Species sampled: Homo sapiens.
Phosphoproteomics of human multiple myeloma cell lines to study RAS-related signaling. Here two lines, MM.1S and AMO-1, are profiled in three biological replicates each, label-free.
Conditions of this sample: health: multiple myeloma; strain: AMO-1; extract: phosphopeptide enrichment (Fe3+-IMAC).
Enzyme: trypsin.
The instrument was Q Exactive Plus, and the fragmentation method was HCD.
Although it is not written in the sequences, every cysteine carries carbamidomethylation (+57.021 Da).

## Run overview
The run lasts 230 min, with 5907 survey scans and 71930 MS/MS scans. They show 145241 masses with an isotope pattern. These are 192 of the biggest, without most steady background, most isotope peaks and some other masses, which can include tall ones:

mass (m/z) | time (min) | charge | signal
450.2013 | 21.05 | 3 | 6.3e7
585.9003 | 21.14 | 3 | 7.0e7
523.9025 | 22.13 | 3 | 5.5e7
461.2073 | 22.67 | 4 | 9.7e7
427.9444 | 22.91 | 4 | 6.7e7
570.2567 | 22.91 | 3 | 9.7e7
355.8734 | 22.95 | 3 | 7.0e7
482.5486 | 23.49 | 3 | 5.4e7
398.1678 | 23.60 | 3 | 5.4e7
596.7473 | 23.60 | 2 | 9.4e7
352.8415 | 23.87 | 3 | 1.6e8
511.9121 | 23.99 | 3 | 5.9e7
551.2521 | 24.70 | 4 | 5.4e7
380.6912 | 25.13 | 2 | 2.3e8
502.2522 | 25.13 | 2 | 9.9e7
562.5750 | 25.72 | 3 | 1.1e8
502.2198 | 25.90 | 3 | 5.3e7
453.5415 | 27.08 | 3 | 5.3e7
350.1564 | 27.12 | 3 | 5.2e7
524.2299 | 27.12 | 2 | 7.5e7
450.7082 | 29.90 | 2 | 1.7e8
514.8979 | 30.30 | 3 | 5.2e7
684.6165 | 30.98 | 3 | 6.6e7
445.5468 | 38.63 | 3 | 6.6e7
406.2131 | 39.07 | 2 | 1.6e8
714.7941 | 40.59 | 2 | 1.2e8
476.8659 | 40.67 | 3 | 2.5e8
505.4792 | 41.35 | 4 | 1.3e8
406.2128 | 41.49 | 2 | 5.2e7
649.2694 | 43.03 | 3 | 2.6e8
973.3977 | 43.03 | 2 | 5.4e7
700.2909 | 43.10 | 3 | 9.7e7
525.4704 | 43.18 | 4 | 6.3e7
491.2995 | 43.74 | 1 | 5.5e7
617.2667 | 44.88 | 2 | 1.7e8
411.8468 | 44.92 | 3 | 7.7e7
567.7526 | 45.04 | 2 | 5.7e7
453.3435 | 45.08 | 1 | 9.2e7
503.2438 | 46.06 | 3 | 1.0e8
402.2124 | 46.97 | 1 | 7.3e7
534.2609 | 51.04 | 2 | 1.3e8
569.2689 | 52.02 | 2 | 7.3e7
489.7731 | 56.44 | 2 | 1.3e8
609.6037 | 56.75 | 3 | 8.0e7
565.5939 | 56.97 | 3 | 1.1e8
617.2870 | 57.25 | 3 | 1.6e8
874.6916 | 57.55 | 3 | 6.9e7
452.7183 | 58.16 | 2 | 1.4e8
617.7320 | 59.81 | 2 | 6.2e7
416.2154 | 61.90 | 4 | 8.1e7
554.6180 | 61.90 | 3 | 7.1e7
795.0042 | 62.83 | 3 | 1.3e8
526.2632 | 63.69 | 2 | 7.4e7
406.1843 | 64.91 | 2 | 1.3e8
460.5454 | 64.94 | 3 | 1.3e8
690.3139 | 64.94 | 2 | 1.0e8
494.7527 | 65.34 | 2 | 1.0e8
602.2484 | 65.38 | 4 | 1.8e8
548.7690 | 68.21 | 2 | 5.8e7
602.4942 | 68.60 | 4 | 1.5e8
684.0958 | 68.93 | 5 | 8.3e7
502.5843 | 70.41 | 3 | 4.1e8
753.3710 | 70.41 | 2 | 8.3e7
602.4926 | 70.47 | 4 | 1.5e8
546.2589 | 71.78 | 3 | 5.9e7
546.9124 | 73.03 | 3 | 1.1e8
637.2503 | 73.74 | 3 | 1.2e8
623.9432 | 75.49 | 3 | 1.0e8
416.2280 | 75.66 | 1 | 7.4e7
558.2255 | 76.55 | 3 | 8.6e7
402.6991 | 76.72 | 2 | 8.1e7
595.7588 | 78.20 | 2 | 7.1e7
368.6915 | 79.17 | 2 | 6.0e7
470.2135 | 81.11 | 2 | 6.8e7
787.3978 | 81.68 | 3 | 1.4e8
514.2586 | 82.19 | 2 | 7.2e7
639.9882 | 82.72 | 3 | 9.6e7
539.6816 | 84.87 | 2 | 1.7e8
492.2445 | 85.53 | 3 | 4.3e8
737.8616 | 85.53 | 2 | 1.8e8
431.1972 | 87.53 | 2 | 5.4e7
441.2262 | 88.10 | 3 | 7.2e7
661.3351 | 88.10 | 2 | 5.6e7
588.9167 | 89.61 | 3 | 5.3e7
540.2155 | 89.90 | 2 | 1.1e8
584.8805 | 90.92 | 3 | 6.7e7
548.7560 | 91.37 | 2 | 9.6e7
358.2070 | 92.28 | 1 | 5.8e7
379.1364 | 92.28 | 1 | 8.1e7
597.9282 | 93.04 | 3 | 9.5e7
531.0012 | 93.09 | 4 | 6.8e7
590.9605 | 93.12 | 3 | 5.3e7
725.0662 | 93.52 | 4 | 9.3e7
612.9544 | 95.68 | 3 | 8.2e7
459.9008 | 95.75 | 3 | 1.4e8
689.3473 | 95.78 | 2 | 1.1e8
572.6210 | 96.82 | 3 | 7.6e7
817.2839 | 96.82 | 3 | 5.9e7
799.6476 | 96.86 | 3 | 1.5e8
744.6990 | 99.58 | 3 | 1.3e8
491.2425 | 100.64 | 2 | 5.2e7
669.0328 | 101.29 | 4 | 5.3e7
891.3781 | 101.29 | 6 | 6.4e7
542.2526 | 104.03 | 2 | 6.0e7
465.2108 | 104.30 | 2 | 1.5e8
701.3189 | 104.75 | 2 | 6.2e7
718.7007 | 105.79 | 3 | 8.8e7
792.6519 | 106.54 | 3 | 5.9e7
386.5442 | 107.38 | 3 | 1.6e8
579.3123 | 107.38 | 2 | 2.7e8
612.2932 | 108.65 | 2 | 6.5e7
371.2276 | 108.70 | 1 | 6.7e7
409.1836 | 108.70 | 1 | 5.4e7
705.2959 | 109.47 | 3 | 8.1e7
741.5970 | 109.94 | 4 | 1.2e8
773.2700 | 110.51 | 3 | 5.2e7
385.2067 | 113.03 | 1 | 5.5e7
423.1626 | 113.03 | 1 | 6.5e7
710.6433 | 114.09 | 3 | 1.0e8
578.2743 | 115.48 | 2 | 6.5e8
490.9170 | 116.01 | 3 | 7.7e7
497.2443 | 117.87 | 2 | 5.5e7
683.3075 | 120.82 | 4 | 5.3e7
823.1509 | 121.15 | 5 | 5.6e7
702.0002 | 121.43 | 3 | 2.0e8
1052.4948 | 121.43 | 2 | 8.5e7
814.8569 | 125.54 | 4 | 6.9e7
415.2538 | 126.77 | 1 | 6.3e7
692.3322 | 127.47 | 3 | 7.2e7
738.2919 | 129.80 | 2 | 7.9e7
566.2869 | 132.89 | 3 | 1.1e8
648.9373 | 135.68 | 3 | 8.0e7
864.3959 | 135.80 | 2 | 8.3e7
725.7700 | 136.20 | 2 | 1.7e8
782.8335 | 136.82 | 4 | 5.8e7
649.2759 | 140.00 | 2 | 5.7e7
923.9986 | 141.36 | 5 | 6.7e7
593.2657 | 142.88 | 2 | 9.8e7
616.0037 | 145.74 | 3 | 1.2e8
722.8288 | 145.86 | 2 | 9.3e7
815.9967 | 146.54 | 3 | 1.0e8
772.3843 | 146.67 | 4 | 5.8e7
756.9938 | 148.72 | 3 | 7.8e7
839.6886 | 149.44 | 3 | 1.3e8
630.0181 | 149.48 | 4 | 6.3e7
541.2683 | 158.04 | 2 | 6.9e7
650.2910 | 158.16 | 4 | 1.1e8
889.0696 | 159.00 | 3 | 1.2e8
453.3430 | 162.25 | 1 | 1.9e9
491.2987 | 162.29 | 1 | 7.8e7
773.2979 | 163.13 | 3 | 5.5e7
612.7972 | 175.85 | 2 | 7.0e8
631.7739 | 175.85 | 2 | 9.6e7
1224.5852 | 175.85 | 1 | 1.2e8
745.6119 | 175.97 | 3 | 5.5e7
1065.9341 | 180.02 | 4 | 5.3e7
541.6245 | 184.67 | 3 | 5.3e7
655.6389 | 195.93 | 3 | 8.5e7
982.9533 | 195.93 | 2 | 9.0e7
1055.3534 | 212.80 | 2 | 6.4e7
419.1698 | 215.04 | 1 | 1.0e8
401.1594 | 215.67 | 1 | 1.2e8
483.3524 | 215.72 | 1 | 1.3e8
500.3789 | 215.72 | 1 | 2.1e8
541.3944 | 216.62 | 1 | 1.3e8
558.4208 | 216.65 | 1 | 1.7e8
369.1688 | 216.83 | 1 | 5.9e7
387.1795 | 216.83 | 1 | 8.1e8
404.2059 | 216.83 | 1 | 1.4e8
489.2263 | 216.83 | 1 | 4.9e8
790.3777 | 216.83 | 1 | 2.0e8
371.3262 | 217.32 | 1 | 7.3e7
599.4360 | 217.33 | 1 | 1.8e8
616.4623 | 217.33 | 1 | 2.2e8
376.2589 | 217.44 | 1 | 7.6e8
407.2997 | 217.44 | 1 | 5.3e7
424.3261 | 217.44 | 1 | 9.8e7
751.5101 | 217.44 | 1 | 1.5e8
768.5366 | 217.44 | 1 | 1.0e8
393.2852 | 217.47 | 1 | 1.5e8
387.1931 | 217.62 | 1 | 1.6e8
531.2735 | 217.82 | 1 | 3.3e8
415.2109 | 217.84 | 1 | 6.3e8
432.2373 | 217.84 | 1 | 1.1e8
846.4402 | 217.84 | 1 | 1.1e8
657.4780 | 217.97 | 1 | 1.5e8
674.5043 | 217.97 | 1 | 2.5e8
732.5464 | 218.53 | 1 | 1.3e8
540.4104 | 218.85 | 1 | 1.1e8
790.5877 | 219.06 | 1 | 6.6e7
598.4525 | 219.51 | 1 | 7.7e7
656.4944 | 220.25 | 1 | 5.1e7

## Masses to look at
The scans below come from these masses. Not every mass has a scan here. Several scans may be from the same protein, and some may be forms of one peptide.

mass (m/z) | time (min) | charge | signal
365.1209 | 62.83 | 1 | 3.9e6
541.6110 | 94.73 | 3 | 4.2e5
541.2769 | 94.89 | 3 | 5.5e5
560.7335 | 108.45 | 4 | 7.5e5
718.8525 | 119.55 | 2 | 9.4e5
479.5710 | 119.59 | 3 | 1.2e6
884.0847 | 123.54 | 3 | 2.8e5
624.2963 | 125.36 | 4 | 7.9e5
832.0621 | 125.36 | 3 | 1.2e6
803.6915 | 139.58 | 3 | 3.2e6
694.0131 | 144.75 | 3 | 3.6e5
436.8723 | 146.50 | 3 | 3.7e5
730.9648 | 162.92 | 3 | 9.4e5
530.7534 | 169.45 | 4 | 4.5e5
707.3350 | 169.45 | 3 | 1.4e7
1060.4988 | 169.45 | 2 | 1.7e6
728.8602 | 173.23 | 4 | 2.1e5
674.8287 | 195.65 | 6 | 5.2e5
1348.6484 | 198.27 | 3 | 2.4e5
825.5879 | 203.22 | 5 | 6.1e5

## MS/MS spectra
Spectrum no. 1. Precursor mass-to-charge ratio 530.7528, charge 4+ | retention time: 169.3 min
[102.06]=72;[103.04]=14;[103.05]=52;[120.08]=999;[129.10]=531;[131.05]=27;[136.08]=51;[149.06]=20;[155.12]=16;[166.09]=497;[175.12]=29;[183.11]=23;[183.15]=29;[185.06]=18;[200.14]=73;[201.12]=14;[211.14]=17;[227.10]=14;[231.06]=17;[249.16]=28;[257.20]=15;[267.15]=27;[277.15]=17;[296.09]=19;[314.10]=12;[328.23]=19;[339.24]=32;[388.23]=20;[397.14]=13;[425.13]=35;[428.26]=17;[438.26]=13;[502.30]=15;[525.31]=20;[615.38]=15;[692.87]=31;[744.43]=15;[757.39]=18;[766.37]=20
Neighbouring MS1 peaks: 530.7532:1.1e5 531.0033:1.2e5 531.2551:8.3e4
Fragment annotation: 166.09 y1 +F; 200.14 b2 +AK; 328.23 b3 +K; 183.11 b2-17; 692.87 b12-98^2; 757.39 b13-98^2; 183.15 int(PI-28); 211.14 int(PI); 231.06 int(DD); 249.16 int(YL-28); 257.20 int(KK); 277.15 int(YL); 339.24 int(KPI); 502.30 int(PIKY); 615.38 int(PIKYL); 744.43 int(PIKYLE); 102.06 Imm-E; 120.08 Imm-F; 136.08 Imm-Y
Possible peptides:
- AKKPIKYLEES[Phospho]DEDDLF: 0.70
- AKKPIKY[Phospho]LEESDEDDLF: 0.15
The doubt is over which residue is modified.
From: DNA topoisomerase 2-alpha (TOP2A, P11388)

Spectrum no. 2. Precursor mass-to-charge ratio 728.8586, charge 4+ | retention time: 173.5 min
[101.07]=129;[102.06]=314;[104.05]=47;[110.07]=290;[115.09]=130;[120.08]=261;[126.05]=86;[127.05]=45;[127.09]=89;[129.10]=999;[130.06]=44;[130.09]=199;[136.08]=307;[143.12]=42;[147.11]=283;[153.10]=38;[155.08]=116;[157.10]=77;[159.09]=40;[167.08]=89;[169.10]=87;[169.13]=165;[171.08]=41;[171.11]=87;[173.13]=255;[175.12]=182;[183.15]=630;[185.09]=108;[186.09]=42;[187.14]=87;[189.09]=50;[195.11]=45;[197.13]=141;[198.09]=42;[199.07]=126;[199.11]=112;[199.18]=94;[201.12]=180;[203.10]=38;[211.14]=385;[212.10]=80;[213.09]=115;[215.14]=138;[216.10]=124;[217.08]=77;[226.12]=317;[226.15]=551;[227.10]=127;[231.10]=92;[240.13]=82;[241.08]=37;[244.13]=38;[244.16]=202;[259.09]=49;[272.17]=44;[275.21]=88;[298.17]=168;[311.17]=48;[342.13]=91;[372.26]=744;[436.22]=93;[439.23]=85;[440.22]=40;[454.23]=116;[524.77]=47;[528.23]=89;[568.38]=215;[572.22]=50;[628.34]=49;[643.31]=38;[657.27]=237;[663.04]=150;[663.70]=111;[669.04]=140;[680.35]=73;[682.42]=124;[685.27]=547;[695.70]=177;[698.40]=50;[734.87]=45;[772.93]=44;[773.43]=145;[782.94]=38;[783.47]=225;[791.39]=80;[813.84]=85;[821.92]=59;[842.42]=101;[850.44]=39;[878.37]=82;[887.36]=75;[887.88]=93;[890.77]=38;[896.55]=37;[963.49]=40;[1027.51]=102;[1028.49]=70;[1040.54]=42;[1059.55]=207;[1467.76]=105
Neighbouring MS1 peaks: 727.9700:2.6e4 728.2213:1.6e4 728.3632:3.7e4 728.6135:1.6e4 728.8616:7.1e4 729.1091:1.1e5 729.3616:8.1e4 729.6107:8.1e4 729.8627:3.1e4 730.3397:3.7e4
Fragment annotation: 147.11 y1 +K; 275.21 y2 +K; 372.26 y3 +P; 568.38 y5 +PV; 682.42 y6 +N; 783.47 y7 +T; 896.55 y8 +I; 1467.76 y13; 1059.55 y19^2; 244.13 b3 +GSV; 129.10 y1-18; 130.09 y1-17; 127.05 b2-18; 226.12 b3-18; 298.17 int(PLS); 311.17 int(NPV); 342.13 int(PDE); 572.22 int(PDETE); 102.06 Imm-E; 110.07 Imm-H; 120.08 Imm-F
Possible peptides:
- GSVPLSSS[Phospho]PPATHFPDETEITNPVPKK: 0.35
- GSVPLS[Phospho]SSPPATHFPDETEITNPVPKK: 0.30
- GSVPLSS[Phospho]SPPATHFPDETEITNPVPKK: 0.20
- none of these: 0.15
The doubt is over which residue is modified.
From: DNA topoisomerase 2-alpha (TOP2A, P11388)

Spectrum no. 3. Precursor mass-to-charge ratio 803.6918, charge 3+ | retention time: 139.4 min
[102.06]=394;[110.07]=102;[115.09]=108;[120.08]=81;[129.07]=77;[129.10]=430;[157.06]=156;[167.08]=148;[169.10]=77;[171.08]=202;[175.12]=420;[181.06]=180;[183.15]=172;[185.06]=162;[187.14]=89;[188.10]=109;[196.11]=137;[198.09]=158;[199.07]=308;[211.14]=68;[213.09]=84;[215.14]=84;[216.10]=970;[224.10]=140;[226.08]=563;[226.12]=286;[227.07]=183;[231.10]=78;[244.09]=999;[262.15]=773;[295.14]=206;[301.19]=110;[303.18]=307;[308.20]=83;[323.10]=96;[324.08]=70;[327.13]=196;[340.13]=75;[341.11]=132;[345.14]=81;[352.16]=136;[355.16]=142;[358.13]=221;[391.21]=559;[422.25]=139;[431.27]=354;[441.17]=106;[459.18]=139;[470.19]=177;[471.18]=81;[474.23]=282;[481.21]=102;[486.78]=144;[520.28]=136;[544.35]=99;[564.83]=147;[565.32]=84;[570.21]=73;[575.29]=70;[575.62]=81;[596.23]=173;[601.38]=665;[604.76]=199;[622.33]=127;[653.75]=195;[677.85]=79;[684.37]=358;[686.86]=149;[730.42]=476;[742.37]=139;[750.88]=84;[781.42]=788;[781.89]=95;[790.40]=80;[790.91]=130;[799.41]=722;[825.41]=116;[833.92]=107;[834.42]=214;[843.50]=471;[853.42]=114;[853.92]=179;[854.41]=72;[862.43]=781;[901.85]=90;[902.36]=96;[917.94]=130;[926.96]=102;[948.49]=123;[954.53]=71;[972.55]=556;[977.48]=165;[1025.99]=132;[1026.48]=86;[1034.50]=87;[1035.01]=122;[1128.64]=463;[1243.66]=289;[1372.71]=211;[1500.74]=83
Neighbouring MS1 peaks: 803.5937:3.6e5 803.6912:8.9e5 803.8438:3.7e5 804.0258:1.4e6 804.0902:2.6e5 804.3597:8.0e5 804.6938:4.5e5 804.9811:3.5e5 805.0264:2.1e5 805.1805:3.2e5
Fragment annotation: 175.12 y1 +R; 303.18 y2 +Q; 431.27 y3 +K; 544.35 y4 +L; 601.38 y5 +G; 301.19 y5^2; 730.42 y6 +E; 843.50 y7 +L; 422.25 y7^2; 972.55 y8 +E; 486.78 y8^2; 1128.64 y10 +GV; 564.83 y10^2; 1243.66 y11 +D; 622.33 y11^2; 1372.71 y12 +E; 686.86 y12^2; 750.88 y13^2 +Q; 799.41 y14^2 +P; 1026.48 y18^2; 244.09 b2 +NE; 358.13 b3 +N; 459.18 b4 +T; 954.53 y8-18; 677.85 y12-18^2; 742.37 y13-17^2; 790.40 y14-18^2; 790.91 y14-17^2; 833.92 y15-98^2; 862.43 y16-98^2; 926.96 y17-98^2; 977.48 y18-98^2; 1034.50 y19-98^2; 226.08 b2-18; 227.07 b2-17; 340.13 b3-18; 341.11 b3-17; 441.17 b4-18; 570.21 b5-18; 216.10 a2; 213.09 int(TE-18); 226.12 int(PQ); 231.10 int(TE); 327.13 int(ENT-18); 345.14 int(ENT); 355.16 int(PQE); 470.19 int(PQED); 102.06 Imm-E; 834.42 y15-98^2 M+1; 1035.01 y19-98^2 M+1
Possible peptides:
- NENTEGS[Phospho]PQEDGVELEGLKQR: 0.99
From: DNA topoisomerase 2-alpha (TOP2A, P11388)

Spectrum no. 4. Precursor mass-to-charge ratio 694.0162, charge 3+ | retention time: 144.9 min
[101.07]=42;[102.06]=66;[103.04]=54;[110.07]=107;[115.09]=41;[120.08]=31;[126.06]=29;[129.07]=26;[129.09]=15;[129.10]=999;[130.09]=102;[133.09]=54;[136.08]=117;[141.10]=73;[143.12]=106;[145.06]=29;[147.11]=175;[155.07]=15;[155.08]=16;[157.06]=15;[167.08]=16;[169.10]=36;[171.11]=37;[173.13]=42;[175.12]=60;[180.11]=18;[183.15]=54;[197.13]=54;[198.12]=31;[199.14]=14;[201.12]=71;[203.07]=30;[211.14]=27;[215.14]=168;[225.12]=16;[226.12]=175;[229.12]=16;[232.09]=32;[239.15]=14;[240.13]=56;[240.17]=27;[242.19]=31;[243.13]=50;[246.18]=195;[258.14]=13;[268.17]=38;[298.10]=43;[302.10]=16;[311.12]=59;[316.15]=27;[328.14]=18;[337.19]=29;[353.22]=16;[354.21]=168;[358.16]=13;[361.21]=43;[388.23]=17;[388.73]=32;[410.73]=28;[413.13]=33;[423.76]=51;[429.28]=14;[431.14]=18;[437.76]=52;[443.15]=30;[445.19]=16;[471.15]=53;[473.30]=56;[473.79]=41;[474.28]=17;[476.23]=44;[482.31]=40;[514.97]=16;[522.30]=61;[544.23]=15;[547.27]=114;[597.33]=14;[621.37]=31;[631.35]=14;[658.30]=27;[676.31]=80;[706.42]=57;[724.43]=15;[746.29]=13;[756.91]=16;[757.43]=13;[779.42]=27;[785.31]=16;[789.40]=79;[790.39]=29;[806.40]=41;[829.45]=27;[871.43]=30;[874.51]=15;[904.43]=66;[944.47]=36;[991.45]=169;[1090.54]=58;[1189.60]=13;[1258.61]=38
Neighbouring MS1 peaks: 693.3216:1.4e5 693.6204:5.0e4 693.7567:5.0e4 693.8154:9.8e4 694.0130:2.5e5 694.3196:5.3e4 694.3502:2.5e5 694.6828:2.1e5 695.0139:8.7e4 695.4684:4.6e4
Fragment annotation: 147.11 y1 +K; 246.18 y2 +V; 361.21 y3 +D; 476.23 y4 +D; 547.27 y5 +A; 676.31 y6 +E; 789.40 y7 +L; 904.43 y8 +D; 991.45 y9 +S; 1090.54 y10 +V; 1189.60 y11 +V; 243.13 b2 +EL; 724.43 b6; 129.10 y1-18; 130.09 y1-17; 658.30 y6-18; 1258.61 y12-98; 806.40 y15-98^2; 225.12 b2-18; 353.22 b3-18; 706.42 b6-18; 597.33 b11-98^2; 102.06 a1; 215.14 a2; 302.10 int(ADD); 316.15 int(SDL); 354.21 int(KPQ); 358.16 int(DLE); 431.14 int(EADD); 445.19 int(SDLE); 482.31 int(KPQK); 101.07 Imm-Q
Possible peptides:
- ELKPQKS[Phospho]VVSDLEADDVK: 0.99
From: DNA topoisomerase 2-alpha (TOP2A, P11388)

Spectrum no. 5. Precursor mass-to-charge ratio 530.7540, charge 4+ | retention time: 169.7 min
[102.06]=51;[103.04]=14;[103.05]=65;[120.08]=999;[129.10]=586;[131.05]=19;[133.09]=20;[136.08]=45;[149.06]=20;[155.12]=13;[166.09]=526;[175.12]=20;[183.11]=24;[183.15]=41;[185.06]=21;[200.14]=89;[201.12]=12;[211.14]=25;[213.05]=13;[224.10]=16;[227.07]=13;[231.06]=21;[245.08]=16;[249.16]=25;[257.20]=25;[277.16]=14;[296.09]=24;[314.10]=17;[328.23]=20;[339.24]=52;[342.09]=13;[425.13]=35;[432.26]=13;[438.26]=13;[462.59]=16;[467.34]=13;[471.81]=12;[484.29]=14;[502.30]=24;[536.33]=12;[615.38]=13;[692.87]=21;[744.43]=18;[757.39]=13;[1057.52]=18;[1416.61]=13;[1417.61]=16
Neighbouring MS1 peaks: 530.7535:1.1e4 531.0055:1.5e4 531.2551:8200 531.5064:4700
Fragment annotation: 166.09 y1 +F; 200.14 b2 +AK; 328.23 b3 +K; 471.81 b8^2; 536.33 b9^2 +E; 183.11 b2-17; 692.87 b12-98^2; 757.39 b13-98^2; 183.15 int(PI-28); 211.14 int(PI); 227.07 int(DE-18); 231.06 int(DD); 245.08 int(DE); 249.16 int(YL-28); 257.20 int(KK); 277.16 int(YL); 339.24 int(KPI); 467.34 int(KKPI); 502.30 int(PIKY); 615.38 int(PIKYL); 744.43 int(PIKYLE); 102.06 Imm-E; 120.08 Imm-F; 136.08 Imm-Y
Possible peptides:
- AKKPIKYLEES[Phospho]DEDDLF: 0.90
From: DNA topoisomerase 2-alpha (TOP2A, P11388)

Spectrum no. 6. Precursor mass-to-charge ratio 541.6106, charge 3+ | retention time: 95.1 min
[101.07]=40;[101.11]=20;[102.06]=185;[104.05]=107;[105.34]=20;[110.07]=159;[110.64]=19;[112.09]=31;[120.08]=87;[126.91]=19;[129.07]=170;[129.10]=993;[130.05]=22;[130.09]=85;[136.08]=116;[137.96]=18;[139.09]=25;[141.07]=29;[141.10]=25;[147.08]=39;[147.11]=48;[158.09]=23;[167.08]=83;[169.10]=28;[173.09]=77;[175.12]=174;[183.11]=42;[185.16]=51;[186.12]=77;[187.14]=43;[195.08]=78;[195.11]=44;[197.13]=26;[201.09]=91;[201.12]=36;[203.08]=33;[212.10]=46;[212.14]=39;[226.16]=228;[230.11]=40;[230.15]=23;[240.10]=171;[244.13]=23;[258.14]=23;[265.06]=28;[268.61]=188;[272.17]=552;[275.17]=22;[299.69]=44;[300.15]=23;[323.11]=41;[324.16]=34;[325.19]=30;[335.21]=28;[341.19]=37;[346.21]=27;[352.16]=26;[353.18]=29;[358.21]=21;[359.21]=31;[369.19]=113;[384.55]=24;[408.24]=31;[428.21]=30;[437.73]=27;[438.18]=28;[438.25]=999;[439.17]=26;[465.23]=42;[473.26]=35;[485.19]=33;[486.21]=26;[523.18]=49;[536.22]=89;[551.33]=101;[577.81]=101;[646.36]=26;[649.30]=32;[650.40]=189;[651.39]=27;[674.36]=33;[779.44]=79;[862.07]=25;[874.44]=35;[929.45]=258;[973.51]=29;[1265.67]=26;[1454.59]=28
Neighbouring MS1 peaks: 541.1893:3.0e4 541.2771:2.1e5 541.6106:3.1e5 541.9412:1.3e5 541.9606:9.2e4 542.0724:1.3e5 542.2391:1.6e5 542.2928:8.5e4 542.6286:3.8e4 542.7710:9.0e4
Fragment annotation: 175.12 y1 +R; 272.17 y2 +P; 439.17 y3 +S[Phospho]; 536.22 y4 +P; 268.61 y4^2; 649.30 y5 +L; 186.12 b2 +GK; 674.36 b6; 874.44 b8 +AE; 437.73 b8^2; 973.51 b9 +V; 158.09 y1-17; 341.19 y3-98; 438.25 y4-98; 551.33 y5-98; 650.40 y6-98; 779.44 y7-98; 169.10 b2-17; 300.15 int(AEV); 358.21 int(KTQ); 101.07 Imm-Q; 101.11 Imm-K; 102.06 Imm-E; 104.05 Imm-M; 112.09 Imm-R-17
Possible peptides:
- GKKTQMAEVLPS[Phospho]PR at M+1: 0.99
From: DNA topoisomerase 2-alpha (TOP2A, P11388)

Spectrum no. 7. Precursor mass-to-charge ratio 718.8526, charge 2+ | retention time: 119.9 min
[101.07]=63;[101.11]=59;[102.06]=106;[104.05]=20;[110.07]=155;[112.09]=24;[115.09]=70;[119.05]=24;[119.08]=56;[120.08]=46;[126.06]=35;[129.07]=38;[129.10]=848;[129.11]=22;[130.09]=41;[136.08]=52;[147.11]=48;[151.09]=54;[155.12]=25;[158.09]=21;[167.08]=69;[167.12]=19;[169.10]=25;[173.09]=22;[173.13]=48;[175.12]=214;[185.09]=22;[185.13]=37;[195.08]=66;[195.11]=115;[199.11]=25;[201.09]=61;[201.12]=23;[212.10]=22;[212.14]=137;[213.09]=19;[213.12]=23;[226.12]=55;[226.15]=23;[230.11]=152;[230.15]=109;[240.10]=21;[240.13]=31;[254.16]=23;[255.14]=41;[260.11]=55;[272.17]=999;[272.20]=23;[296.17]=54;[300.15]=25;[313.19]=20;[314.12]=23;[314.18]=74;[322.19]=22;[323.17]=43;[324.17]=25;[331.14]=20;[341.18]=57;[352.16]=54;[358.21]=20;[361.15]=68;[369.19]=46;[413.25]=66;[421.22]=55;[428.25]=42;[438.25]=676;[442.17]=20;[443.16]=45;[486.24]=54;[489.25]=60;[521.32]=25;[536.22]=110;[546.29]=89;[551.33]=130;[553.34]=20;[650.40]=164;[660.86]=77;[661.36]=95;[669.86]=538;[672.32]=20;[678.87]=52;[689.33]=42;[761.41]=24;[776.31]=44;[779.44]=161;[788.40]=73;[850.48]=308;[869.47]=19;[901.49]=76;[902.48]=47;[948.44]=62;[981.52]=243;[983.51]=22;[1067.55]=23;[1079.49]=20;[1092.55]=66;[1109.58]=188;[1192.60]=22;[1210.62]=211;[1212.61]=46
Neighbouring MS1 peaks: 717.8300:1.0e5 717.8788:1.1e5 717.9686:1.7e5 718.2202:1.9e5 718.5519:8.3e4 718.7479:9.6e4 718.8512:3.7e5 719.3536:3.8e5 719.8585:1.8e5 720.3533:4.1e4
Fragment annotation: 175.12 y1 +R; 272.17 y2 +P; 536.22 y4 +PS[Phospho]; 948.44 y8; 1079.49 y9 +M; 230.15 b2 +KT; 358.21 b3 +Q; 489.25 b4 +M; 689.33 b6 +AE; 788.40 b7 +V; 901.49 b8 +L; 158.09 y1-17; 254.16 y2-18; 255.14 y2-17; 438.25 y4-98; 551.33 y5-98; 650.40 y6-98; 779.44 y7-98; 850.48 y8-98; 1109.58 y10-98; 1210.62 y11-98; 212.14 b2-18; 213.12 b2-17; 341.18 b3-17; 981.52 b9-17; 1067.55 b10-98; 101.11 a1; 669.86 precursor-98^2; 173.09 int(AE-28); 201.09 int(AE); 212.10 int(TQ-18); 230.11 int(TQ); 260.11 int(QM); 300.15 int(AEV); 331.14 int(QMA); 361.15 int(TQM); 101.07 Imm-Q; 102.06 Imm-E; 104.05 Imm-M; 112.09 Imm-R-17; 129.11 Imm-R
Possible peptides:
- KTQMAEVLPS[Phospho]PR: 0.99
From: DNA topoisomerase 2-alpha (TOP2A, P11388)

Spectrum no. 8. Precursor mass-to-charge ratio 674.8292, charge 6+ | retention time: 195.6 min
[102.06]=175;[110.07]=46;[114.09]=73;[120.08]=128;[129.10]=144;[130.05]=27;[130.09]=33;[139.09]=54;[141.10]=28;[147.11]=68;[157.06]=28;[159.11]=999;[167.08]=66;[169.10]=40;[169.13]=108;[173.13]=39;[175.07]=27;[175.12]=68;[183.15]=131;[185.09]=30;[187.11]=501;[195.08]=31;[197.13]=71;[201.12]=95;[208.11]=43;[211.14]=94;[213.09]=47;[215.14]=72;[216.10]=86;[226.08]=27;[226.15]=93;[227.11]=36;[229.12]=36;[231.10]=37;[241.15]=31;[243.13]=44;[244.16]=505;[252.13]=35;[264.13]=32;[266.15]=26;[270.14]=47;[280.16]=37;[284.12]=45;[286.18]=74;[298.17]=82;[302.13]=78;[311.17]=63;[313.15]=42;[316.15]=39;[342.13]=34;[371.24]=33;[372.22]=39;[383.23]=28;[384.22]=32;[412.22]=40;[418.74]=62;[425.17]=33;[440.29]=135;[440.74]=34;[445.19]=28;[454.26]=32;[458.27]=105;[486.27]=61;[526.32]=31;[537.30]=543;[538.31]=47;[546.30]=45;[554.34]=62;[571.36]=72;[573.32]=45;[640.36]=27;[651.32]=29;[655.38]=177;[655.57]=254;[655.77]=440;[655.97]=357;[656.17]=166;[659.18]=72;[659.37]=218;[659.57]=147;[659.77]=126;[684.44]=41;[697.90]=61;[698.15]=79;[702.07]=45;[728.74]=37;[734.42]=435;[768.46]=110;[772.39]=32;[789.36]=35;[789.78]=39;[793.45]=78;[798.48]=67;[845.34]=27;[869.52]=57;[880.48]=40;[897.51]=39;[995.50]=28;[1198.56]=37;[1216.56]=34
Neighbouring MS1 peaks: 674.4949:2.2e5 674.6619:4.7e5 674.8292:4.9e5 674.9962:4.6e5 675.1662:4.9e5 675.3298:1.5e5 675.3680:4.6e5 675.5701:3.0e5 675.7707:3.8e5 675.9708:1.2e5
Fragment annotation: 147.11 y1 +K; 244.16 y2 +P; 440.29 y4 +PV; 655.38 y6 +TN; 768.46 y7 +I; 897.51 y8 +E; 995.50 y18^2; 187.11 b2 +SV; 286.18 b3 +V; 129.10 y1-18; 130.09 y1-17; 226.15 y2-18; 880.48 y8-17; 440.74 y8-17^2; 169.10 b2-18; 159.11 a2; 252.13 int(PAT-18); 266.15 int(PPA); 270.14 int(PAT); 280.16 int(PLS-18); 284.12 int(VSD-18); 298.17 int(PLS); 302.13 int(VSD); 311.17 int(NPV); 313.15 int(TNP); 316.15 int(SDL); 342.13 int(PDE); 372.22 int(VKGS); 412.22 int(TNPV); 445.19 int(SDLE); 102.06 Imm-E; 110.07 Imm-H; 120.08 Imm-F
Possible peptides:
- SVVSDLEADDVKGSVPLSSS[Phospho]PPATHFPDETEITNPVPK at M+2: 0.40
- SVVSDLEADDVKGS[Phospho]VPLSSSPPATHFPDETEITNPVPK at M+2: 0.15
- SVVSDLEADDVKGSVPLSS[Phospho]SPPATHFPDETEITNPVPK at M+2: 0.10
- SVVSDLEADDVKGSVPLS[Phospho]SSPPATHFPDETEITNPVPK at M+2: 0.10
- none of these: 0.25
The doubt is over which residue is modified.
From: DNA topoisomerase 2-alpha (TOP2A, P11388), if the peptide is right

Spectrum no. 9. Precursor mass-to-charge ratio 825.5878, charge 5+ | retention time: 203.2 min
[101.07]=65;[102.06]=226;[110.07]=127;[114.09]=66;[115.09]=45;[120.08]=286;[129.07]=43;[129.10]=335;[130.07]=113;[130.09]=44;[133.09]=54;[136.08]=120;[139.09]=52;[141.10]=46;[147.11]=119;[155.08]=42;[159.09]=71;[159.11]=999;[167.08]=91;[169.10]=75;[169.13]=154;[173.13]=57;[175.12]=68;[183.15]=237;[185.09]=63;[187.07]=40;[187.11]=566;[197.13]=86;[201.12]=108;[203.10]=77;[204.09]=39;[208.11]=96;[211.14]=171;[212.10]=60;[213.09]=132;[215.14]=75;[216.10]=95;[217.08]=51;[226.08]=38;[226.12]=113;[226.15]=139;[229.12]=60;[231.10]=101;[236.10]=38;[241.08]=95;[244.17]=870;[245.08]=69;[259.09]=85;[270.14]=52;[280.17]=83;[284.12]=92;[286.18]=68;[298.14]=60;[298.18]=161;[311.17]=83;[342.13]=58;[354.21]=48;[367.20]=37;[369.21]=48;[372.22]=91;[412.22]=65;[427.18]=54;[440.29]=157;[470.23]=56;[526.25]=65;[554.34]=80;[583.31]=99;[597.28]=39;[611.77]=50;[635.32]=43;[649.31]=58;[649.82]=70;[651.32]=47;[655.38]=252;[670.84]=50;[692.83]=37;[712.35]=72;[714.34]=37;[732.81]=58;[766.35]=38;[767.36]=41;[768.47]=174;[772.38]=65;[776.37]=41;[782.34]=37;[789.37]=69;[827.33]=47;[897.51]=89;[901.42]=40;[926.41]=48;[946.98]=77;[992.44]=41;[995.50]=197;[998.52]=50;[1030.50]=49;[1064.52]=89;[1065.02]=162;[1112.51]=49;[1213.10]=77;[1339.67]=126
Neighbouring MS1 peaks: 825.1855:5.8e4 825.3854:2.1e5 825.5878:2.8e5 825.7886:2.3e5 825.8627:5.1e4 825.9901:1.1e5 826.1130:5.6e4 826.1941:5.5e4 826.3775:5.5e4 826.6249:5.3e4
Fragment annotation: 147.11 y1 +K; 244.17 y2 +P; 440.29 y4 +PV; 554.34 y5 +N; 655.38 y6 +T; 768.47 y7 +I; 897.51 y8 +E; 1339.67 y12; 946.98 y17^2; 995.50 y18^2 +P; 187.11 b2 +SV; 286.18 b3 +V; 129.10 y1-18; 130.09 y1-17; 226.15 y2-18; 169.10 b2-18; 470.23 b5-98; 583.31 b6-98; 712.35 b7-98; 1112.51 b11-98; 649.31 b13-98^2; 692.83 b14-98^2; 732.81 b14-18^2; 782.34 b15-18^2; 159.11 a2; 169.13 int(VP-28); 173.13 int(LS-28); 183.15 int(PL-28); 185.09 int(PD-28); 187.07 int(AD); 197.13 int(VP); 201.12 int(LS); 203.10 int(ET-28); 211.14 int(PL); 212.10 int(NP); 213.09 int(PD); 215.14 int(IT); 216.10 int(TN); 217.08 int(DE-28); 229.12 int(DL); 231.10 int(ET); 245.08 int(DE); 270.14 int(PAT); 280.17 int(PLS-18); 298.18 int(PLS); 311.17 int(NPV); 342.13 int(PDE); 367.20 int(PPAT); 372.22 int(VKGS); 412.22 int(TNPV); 651.32 int(PPATHF); 102.06 Imm-E; 110.07 Imm-H; 120.08 Imm-F; 649.82 b13-98^2 M+1
Possible peptides:
- SVVS[Phospho]DLEADDVKGSVPLSSS[Phospho]PPATHFPDETEITNPVPK at M+2: 0.30
- SVVS[Phospho]DLEADDVKGS[Phospho]VPLSSSPPATHFPDETEITNPVPK at M+2: 0.25
- SVVS[Phospho]DLEADDVKGSVPLS[Phospho]SSPPATHFPDETEITNPVPK at M+2: 0.10
- SVVS[Phospho]DLEADDVKGSVPLSS[Phospho]SPPATHFPDETEITNPVPK at M+2: 0.10
- none of these: 0.25
The doubt is over which residue is modified.
From: DNA topoisomerase 2-alpha (TOP2A, P11388), if the peptide is right

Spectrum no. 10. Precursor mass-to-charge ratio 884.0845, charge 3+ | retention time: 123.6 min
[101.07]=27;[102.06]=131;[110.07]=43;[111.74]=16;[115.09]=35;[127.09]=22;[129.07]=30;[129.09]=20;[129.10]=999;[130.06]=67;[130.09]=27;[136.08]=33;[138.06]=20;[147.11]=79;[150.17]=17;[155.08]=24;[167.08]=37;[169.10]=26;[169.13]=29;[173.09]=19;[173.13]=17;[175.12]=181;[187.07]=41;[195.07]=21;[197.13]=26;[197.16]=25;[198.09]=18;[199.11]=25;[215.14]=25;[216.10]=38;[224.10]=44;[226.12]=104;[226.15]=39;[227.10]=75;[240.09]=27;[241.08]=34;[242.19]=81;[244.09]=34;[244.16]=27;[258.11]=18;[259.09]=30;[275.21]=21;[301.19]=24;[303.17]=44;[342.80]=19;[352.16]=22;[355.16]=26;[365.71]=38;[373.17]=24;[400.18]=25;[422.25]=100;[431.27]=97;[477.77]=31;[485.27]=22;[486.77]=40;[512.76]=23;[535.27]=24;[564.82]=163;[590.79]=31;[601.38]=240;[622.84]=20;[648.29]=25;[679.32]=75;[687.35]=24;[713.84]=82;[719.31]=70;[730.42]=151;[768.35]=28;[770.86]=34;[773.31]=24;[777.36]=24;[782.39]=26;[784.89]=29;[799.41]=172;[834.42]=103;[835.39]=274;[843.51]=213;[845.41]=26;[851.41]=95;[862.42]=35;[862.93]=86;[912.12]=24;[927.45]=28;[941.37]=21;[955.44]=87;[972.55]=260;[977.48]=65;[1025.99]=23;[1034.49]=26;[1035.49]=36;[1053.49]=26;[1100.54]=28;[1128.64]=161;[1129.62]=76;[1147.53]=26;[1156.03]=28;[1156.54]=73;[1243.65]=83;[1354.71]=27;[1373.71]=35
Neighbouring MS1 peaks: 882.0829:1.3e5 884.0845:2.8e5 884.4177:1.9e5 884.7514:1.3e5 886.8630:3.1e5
Compared with scan 3, this peptide measures about 241.18 Da heavier. Shared peaks include that scan's y7, y7^2, y8, y8^2, y10, y10^2, y11 and y14^2. Shifted by that mass: that scan's b2 to 485.27 (b4 here).
Fragment annotation: 175.12 y1 +R; 303.17 y2 +Q; 431.27 y3 +K; 601.38 y5 +GL; 301.19 y5^2; 730.42 y6 +E; 365.71 y6^2; 843.51 y7 +L; 422.25 y7^2; 972.55 y8 +E; 486.77 y8^2; 1128.64 y10 +GV; 564.82 y10^2; 1243.65 y11 +D; 799.41 y14^2 +PQE; 242.19 b2 +IK; 485.27 b4 +NE; 477.77 y8-18^2; 1354.71 y12-18; 862.42 y16-98^2; 977.48 y18-98^2; 1034.49 y19-98^2; 1156.03 y21-98^2; 955.44 b9-98; 590.79 b11-98^2; 851.41 precursor-98^3; 355.16 int(PQE); 101.07 Imm-Q; 102.06 Imm-E; 1156.54 y21-98^2 M+1
Possible peptides:
- IKNENTEGS[Phospho]PQEDGVELEGLKQR: 0.95
- IKNENT[Phospho]EGSPQEDGVELEGLKQR: 0.05
The doubt is over which residue is modified.
From: DNA topoisomerase 2-alpha (TOP2A, P11388)

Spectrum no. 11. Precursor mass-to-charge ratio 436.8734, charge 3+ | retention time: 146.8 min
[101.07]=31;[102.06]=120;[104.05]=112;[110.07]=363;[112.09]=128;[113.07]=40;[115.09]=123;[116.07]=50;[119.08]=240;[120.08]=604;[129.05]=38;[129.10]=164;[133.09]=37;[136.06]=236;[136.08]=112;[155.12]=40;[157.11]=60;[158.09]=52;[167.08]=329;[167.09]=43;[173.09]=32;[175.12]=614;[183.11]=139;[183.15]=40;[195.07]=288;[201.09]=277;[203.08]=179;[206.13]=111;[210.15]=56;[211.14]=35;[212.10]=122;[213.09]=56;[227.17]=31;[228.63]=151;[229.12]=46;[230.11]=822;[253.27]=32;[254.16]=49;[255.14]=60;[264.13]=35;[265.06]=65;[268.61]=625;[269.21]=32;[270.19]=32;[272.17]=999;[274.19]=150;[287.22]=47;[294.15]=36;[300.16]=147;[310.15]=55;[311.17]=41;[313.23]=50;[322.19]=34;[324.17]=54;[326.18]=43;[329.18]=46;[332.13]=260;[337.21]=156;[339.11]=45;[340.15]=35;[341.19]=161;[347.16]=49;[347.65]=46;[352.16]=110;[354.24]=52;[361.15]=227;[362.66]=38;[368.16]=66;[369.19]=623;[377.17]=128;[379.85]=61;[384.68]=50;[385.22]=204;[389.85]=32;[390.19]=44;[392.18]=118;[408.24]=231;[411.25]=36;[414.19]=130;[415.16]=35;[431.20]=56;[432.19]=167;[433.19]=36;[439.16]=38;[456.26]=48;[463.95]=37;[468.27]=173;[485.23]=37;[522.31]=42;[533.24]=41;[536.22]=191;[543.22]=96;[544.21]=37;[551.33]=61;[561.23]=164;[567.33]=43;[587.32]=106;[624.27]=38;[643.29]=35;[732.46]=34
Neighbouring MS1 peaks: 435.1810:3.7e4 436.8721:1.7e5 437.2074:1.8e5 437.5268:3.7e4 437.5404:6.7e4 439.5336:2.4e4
Against scan 7, the neutral mass is about 128.09 Da lighter. Recurring here: that scan's y1, y2 and y4. Moved by the same mass: that scan's b3 to 230.11 (b2 here), b4 to 361.15 (b3 here), b6 to 561.23 (b5 here).
Fragment annotation: 175.12 y1 +R; 272.17 y2 +P; 536.22 y4 +PS[Phospho]; 268.61 y4^2; 230.11 b2 +TQ; 361.15 b3 +M; 432.19 b4 +A; 561.23 b5 +E; 157.11 y1-18; 158.09 y1-17; 254.16 y2-18; 255.14 y2-17; 341.19 y3-98; 551.33 y5-98; 212.10 b2-18; 213.09 b2-17; 415.16 b4-17; 543.22 b5-18; 544.21 b5-17; 533.24 a5; 431.20 precursor-17^3; 300.16 int(AEV); 332.13 int(MAE); 101.07 Imm-Q; 102.06 Imm-E; 104.05 Imm-M; 112.09 Imm-R-17
Possible peptides:
- TQMAEVLPS[Phospho]PR: 0.99
From: DNA topoisomerase 2-alpha (TOP2A, P11388)

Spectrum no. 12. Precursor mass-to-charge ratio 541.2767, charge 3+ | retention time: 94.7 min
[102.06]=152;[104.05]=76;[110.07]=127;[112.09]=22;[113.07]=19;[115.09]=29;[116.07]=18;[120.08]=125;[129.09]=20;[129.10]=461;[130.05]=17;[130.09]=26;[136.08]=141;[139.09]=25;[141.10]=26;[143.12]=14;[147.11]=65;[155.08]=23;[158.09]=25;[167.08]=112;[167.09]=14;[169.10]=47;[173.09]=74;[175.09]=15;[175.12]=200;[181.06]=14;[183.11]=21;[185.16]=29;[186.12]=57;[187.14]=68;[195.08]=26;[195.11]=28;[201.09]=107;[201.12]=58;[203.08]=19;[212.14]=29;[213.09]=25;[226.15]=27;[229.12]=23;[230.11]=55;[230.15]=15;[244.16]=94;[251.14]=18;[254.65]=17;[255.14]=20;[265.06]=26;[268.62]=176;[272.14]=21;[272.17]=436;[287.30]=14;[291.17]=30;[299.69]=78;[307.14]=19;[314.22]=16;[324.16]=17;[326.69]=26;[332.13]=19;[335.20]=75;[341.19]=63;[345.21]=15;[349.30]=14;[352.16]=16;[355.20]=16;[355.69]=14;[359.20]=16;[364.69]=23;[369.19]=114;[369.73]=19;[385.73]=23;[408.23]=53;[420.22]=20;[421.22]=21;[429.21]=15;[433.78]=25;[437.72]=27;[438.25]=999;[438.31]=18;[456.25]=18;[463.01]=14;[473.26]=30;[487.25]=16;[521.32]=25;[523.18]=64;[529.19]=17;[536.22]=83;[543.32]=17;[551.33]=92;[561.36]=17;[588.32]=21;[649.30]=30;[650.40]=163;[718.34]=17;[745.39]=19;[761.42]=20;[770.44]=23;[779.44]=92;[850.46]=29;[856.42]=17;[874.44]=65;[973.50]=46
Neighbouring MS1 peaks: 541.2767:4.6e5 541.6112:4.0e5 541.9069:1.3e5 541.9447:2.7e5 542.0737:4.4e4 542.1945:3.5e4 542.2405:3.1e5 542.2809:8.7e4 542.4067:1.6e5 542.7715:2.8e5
Relative to scan 7, this peptide measures about 185.12 Da heavier. Recurring here: scan 7's y1, y2 and y4. Moved by the same mass: that scan's b3 to 543.32 (b5 here), b6 to 874.44 (b8 here), b7 to 973.50 (b9 here).
Fragment annotation: 175.12 y1 +R; 272.17 y2 +P; 536.22 y4 +PS[Phospho]; 268.62 y4^2; 649.30 y5 +L; 186.12 b2 +GK; 314.22 b3 +K; 543.32 b5 +TQ; 745.39 b7 +MA; 874.44 b8 +E; 437.72 b8^2; 973.50 b9 +V; 487.25 b9^2; 158.09 y1-17; 255.14 y2-17; 341.19 y3-98; 438.25 y4-98; 551.33 y5-98; 650.40 y6-98; 779.44 y7-98; 850.46 y8-98; 169.10 b2-17; 364.69 b7-17^2; 856.42 b8-18; 429.21 b8-17^2; 173.09 int(AE-28); 175.09 int(MA-28); 201.09 int(AE); 201.12 int(EV-28); 203.08 int(MA); 212.14 int(KT-18); 229.12 int(EV); 230.11 int(TQ); 230.15 int(KT); 265.06 int(PS[Phospho]); 332.13 int(MAE); 102.06 Imm-E; 104.05 Imm-M; 112.09 Imm-R-17
Possible peptides:
- GKKTQMAEVLPS[Phospho]PR: 0.99
From: DNA topoisomerase 2-alpha (TOP2A, P11388)

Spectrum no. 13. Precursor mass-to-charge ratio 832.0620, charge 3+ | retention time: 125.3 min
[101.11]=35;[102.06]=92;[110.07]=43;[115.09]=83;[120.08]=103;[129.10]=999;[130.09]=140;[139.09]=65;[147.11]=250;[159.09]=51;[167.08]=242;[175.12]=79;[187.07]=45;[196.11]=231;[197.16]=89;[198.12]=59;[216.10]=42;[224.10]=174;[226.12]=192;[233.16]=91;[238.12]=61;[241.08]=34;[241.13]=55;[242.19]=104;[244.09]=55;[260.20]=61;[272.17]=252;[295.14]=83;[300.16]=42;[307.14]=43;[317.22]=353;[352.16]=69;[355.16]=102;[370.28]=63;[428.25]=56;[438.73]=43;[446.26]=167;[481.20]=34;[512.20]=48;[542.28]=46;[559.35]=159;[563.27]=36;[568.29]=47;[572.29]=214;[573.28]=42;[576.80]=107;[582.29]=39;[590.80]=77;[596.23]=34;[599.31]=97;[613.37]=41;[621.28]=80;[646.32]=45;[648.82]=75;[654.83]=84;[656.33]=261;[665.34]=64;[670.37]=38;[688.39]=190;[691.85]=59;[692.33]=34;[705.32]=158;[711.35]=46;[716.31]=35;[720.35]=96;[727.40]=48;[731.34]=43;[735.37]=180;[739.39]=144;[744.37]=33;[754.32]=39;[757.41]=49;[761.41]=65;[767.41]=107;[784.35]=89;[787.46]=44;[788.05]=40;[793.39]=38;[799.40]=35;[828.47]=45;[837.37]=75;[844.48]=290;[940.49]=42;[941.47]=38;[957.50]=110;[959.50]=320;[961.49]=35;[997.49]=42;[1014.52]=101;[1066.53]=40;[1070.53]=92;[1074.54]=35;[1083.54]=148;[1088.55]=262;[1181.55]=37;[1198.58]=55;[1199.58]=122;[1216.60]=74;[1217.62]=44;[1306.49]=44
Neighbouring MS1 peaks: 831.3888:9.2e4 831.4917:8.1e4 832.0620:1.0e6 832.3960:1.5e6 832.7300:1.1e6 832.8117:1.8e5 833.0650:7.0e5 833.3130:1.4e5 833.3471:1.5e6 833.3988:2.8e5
Fragment annotation: 147.11 y1 +K; 260.20 y2 +L; 317.22 y3 +G; 446.26 y4 +E; 559.35 y5 +L; 688.39 y6 +E; 844.48 y8 +GV; 959.50 y9 +D; 1088.55 y10 +E; 1216.60 y11 +Q; 242.19 b2 +KI; 370.28 b3 +K; 613.37 b5 +NE; 727.40 b6 +N; 957.50 b8 +TE; 1014.52 b9 +G; 129.10 y1-18; 130.09 y1-17; 428.25 y4-18; 670.37 y6-18; 1070.53 y10-18; 1199.58 y11-17; 648.82 y12-17^2; 691.85 y13-98^2; 720.35 y14-98^2; 997.49 b9-17; 1083.54 b10-98; 542.28 b10-98^2; 590.80 b11-98^2; 654.83 b12-98^2; 101.11 a1; 799.40 precursor-98^3; 300.16 int(LEG); 355.16 int(PQE); 102.06 Imm-E
Possible peptides:
- KIKNENTEGS[Phospho]PQEDGVELEGLK: 0.99
From: DNA topoisomerase 2-alpha (TOP2A, P11388)

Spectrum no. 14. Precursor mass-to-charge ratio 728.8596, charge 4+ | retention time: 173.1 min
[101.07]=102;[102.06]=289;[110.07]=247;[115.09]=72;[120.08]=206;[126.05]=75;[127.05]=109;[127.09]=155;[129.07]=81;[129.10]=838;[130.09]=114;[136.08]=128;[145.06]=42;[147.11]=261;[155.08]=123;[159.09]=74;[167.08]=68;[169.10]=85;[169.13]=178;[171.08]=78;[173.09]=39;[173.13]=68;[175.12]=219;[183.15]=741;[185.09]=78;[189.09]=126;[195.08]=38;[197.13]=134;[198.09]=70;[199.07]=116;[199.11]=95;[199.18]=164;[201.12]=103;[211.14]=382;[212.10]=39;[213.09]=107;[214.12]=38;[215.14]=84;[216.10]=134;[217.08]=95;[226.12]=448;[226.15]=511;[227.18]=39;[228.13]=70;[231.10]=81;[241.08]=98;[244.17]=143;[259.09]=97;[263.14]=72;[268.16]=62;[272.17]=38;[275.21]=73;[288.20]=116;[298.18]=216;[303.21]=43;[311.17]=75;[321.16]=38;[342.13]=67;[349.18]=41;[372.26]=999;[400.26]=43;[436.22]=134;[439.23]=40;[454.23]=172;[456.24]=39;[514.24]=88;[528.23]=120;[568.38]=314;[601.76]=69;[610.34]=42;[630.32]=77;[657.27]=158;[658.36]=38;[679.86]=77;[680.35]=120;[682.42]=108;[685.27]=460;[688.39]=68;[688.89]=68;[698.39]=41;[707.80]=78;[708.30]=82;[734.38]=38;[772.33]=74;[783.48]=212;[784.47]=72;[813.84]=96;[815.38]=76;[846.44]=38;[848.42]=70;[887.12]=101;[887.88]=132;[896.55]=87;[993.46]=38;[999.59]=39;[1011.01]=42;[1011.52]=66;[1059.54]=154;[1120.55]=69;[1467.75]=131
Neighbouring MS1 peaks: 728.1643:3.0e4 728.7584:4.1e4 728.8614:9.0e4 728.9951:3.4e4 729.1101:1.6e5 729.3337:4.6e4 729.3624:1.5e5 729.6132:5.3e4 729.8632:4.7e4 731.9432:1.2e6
Fragment annotation: 147.11 y1 +K; 275.21 y2 +K; 372.26 y3 +P; 568.38 y5 +PV; 682.42 y6 +N; 783.48 y7 +T; 896.55 y8 +I; 1467.75 y13; 734.38 y13^2; 1011.01 y18^2; 1059.54 y19^2 +P; 145.06 b2 +GS; 129.10 y1-18; 130.09 y1-17; 127.05 b2-18; 226.12 b3-18; 298.18 int(PLS); 311.17 int(NPV); 342.13 int(PDE); 102.06 Imm-E; 110.07 Imm-H; 120.08 Imm-F
Possible peptides:
- GSVPLSSS[Phospho]PPATHFPDETEITNPVPKK: 0.35
- GSVPLS[Phospho]SSPPATHFPDETEITNPVPKK: 0.20
- GSVPLSS[Phospho]SPPATHFPDETEITNPVPKK: 0.15
- GS[Phospho]VPLSSSPPATHFPDETEITNPVPKK: 0.15
The doubt is over which residue is modified.
From: DNA topoisomerase 2-alpha (TOP2A, P11388)

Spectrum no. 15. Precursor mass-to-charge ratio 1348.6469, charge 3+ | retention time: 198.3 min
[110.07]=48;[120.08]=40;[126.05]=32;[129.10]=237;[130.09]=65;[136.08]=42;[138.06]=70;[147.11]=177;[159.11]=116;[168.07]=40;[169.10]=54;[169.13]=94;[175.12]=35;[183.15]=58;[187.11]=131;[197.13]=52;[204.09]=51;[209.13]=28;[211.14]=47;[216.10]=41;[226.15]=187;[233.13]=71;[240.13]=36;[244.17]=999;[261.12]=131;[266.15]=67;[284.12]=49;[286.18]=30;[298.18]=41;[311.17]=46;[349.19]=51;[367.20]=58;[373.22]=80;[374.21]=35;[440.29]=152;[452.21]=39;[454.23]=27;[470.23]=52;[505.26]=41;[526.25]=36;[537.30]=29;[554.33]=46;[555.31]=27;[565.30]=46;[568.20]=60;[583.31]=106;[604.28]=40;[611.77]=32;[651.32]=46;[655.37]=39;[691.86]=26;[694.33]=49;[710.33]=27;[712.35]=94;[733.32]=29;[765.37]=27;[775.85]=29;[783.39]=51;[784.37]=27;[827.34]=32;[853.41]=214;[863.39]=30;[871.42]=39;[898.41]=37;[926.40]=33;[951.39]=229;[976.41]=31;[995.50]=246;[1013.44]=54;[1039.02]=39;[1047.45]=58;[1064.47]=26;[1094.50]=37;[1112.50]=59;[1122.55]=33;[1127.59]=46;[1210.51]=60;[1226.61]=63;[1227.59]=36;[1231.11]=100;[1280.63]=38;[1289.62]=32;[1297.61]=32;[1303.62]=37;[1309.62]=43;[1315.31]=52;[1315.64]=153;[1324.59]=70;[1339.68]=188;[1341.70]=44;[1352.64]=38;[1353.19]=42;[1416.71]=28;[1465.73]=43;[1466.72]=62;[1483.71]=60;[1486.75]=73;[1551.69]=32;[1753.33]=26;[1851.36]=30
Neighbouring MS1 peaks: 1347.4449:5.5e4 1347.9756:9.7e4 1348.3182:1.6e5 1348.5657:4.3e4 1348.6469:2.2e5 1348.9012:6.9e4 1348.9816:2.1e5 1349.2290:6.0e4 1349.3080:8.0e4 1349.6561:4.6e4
Fragment annotation: 147.11 y1 +K; 244.17 y2 +P; 440.29 y4 +PV; 554.33 y5 +N; 655.37 y6 +T; 1127.59 y10; 1339.68 y12 +PD; 1486.75 y13 +F; 995.50 y18^2; 1039.02 y19^2 +S; 1231.11 y23^2; 1416.71 y27^2; 187.11 b2 +SV; 286.18 b3 +V; 568.20 b5 +S[Phospho]D; 129.10 y1-18; 130.09 y1-17; 226.15 y2-18; 537.30 y5-17; 1315.64 y25-17^2; 169.10 b2-18; 470.23 b5-98; 583.31 b6-98; 712.35 b7-98; 783.39 b8-98; 898.41 b9-98; 1013.44 b10-98; 1112.50 b11-98; 1297.61 b13-98; 1483.71 b15-98; 159.11 a2; 1315.31 precursor-98^3; 169.13 int(VP-28); 183.15 int(PL-28); 197.13 int(VP); 211.14 int(PL); 216.10 int(TN); 266.15 int(PPA); 298.18 int(PLS); 311.17 int(NPV); 367.20 int(PPAT); 651.32 int(PPATHF); 110.07 Imm-H; 120.08 Imm-F
Possible peptides:
- SVVS[Phospho]DLEADDVKGSVPLSSSPPATHFPDETEITNPVPK at M+2: 0.95
From: DNA topoisomerase 2-alpha (TOP2A, P11388)

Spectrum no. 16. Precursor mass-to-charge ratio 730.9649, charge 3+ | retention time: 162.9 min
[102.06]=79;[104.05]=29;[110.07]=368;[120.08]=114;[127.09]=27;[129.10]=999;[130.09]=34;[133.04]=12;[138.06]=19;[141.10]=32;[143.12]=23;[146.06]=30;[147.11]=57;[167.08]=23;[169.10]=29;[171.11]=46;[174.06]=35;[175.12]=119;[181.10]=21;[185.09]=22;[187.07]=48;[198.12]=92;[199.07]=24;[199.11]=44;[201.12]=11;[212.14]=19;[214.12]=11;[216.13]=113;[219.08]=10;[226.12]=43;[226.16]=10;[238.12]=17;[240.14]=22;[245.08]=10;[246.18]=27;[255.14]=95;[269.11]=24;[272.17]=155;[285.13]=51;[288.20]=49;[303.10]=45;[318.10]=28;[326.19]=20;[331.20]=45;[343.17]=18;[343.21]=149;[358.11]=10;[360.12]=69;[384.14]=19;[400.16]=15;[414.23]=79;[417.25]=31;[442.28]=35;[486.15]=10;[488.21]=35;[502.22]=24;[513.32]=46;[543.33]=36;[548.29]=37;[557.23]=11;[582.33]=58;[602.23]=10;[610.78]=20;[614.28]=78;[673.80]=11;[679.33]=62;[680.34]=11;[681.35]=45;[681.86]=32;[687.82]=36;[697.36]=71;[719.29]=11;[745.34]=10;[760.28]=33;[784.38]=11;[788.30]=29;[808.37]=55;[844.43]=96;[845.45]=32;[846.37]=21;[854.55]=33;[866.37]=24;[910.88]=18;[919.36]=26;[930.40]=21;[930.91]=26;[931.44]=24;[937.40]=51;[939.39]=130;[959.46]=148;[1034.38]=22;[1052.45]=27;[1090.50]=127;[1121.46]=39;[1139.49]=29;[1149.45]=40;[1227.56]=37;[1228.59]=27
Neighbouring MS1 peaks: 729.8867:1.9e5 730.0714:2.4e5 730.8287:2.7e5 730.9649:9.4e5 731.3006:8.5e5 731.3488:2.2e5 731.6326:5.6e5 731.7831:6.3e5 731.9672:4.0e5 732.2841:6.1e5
Fragment annotation: 175.12 y1 +R; 272.17 y2 +P; 343.21 y3 +A; 442.28 y4 +V; 513.32 y5 +A; 216.13 b2 +SK; 719.29 b7; 326.19 y3-17; 582.33 y6-98; 697.36 y7-98; 844.43 y8-98; 959.46 y9-98; 1090.50 y10-98; 1227.56 y11-98; 614.28 y11-98^2; 687.82 y12-98^2; 846.37 y15-98^2; 910.88 y16-98^2; 939.39 y17-98^2; 198.12 b2-18; 199.11 b2-17; 255.14 b3-18; 141.10 int(AP-28); 143.12 int(AV-28); 169.10 int(AP); 171.11 int(AV); 187.07 int(GE); 269.11 int(HM); 285.13 int(FH); 102.06 Imm-E; 104.05 Imm-M; 110.07 Imm-H; 120.08 Imm-F
Possible peptides:
- SKGESDDFHMDFDS[Phospho]AVAPR: 0.99
From: DNA topoisomerase 2-alpha (TOP2A, P11388)

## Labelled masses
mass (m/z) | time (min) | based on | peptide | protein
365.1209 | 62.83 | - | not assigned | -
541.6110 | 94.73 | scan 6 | GKKTQMAEVLPS[Phospho]PR at M+1 | TOP2A
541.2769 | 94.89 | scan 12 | GKKTQMAEVLPS[Phospho]PR | TOP2A
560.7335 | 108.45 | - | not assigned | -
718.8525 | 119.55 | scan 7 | KTQMAEVLPS[Phospho]PR | TOP2A
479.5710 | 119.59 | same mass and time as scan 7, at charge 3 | KTQMAEVLPS[Phospho]PR | TOP2A
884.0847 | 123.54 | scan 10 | IKNENTEGS[Phospho]PQEDGVELEGLKQR (site uncertain) | TOP2A
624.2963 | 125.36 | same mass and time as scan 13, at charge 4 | KIKNENTEGS[Phospho]PQEDGVELEGLK | TOP2A
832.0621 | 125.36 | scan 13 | KIKNENTEGS[Phospho]PQEDGVELEGLK | TOP2A
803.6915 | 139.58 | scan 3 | NENTEGS[Phospho]PQEDGVELEGLKQR | TOP2A
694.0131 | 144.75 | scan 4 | ELKPQKS[Phospho]VVSDLEADDVK | TOP2A
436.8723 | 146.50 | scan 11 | TQMAEVLPS[Phospho]PR | TOP2A
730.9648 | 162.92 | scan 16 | SKGESDDFHMDFDS[Phospho]AVAPR | TOP2A
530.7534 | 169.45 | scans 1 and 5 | AKKPIKYLEES[Phospho]DEDDLF | TOP2A
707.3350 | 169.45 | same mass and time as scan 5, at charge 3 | AKKPIKYLEES[Phospho]DEDDLF | TOP2A
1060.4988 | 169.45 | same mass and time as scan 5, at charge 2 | AKKPIKYLEES[Phospho]DEDDLF | TOP2A
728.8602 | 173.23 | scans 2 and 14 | GSVPLSSS[Phospho]PPATHFPDETEITNPVPKK (site uncertain) | TOP2A
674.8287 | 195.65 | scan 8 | SVVSDLEADDVKGSVPLSSS[Phospho]PPATHFPDETEITNPVPK at M+2 (only a guess) | TOP2A, if the peptide is right
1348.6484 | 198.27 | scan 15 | SVVS[Phospho]DLEADDVKGSVPLSSSPPATHFPDETEITNPVPK at M+2 | TOP2A
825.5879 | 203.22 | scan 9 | SVVS[Phospho]DLEADDVKGSVPLSSS[Phospho]PPATHFPDETEITNPVPK at M+2 (only a guess) | TOP2A, if the peptide is right

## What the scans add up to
- Scans 1, 2, 3, 4, 5, 6, 7, 10, 11, 12, 13, 14, 15 and 16: 11 peptides of DNA topoisomerase 2-alpha (TOP2A, P11388). These scans cover residues 1202-1215, 1238-1261, 1368-1412, 1491-1509 and 1515-1531 of its 1531 residues. Scans 8 and 9 may belong here too.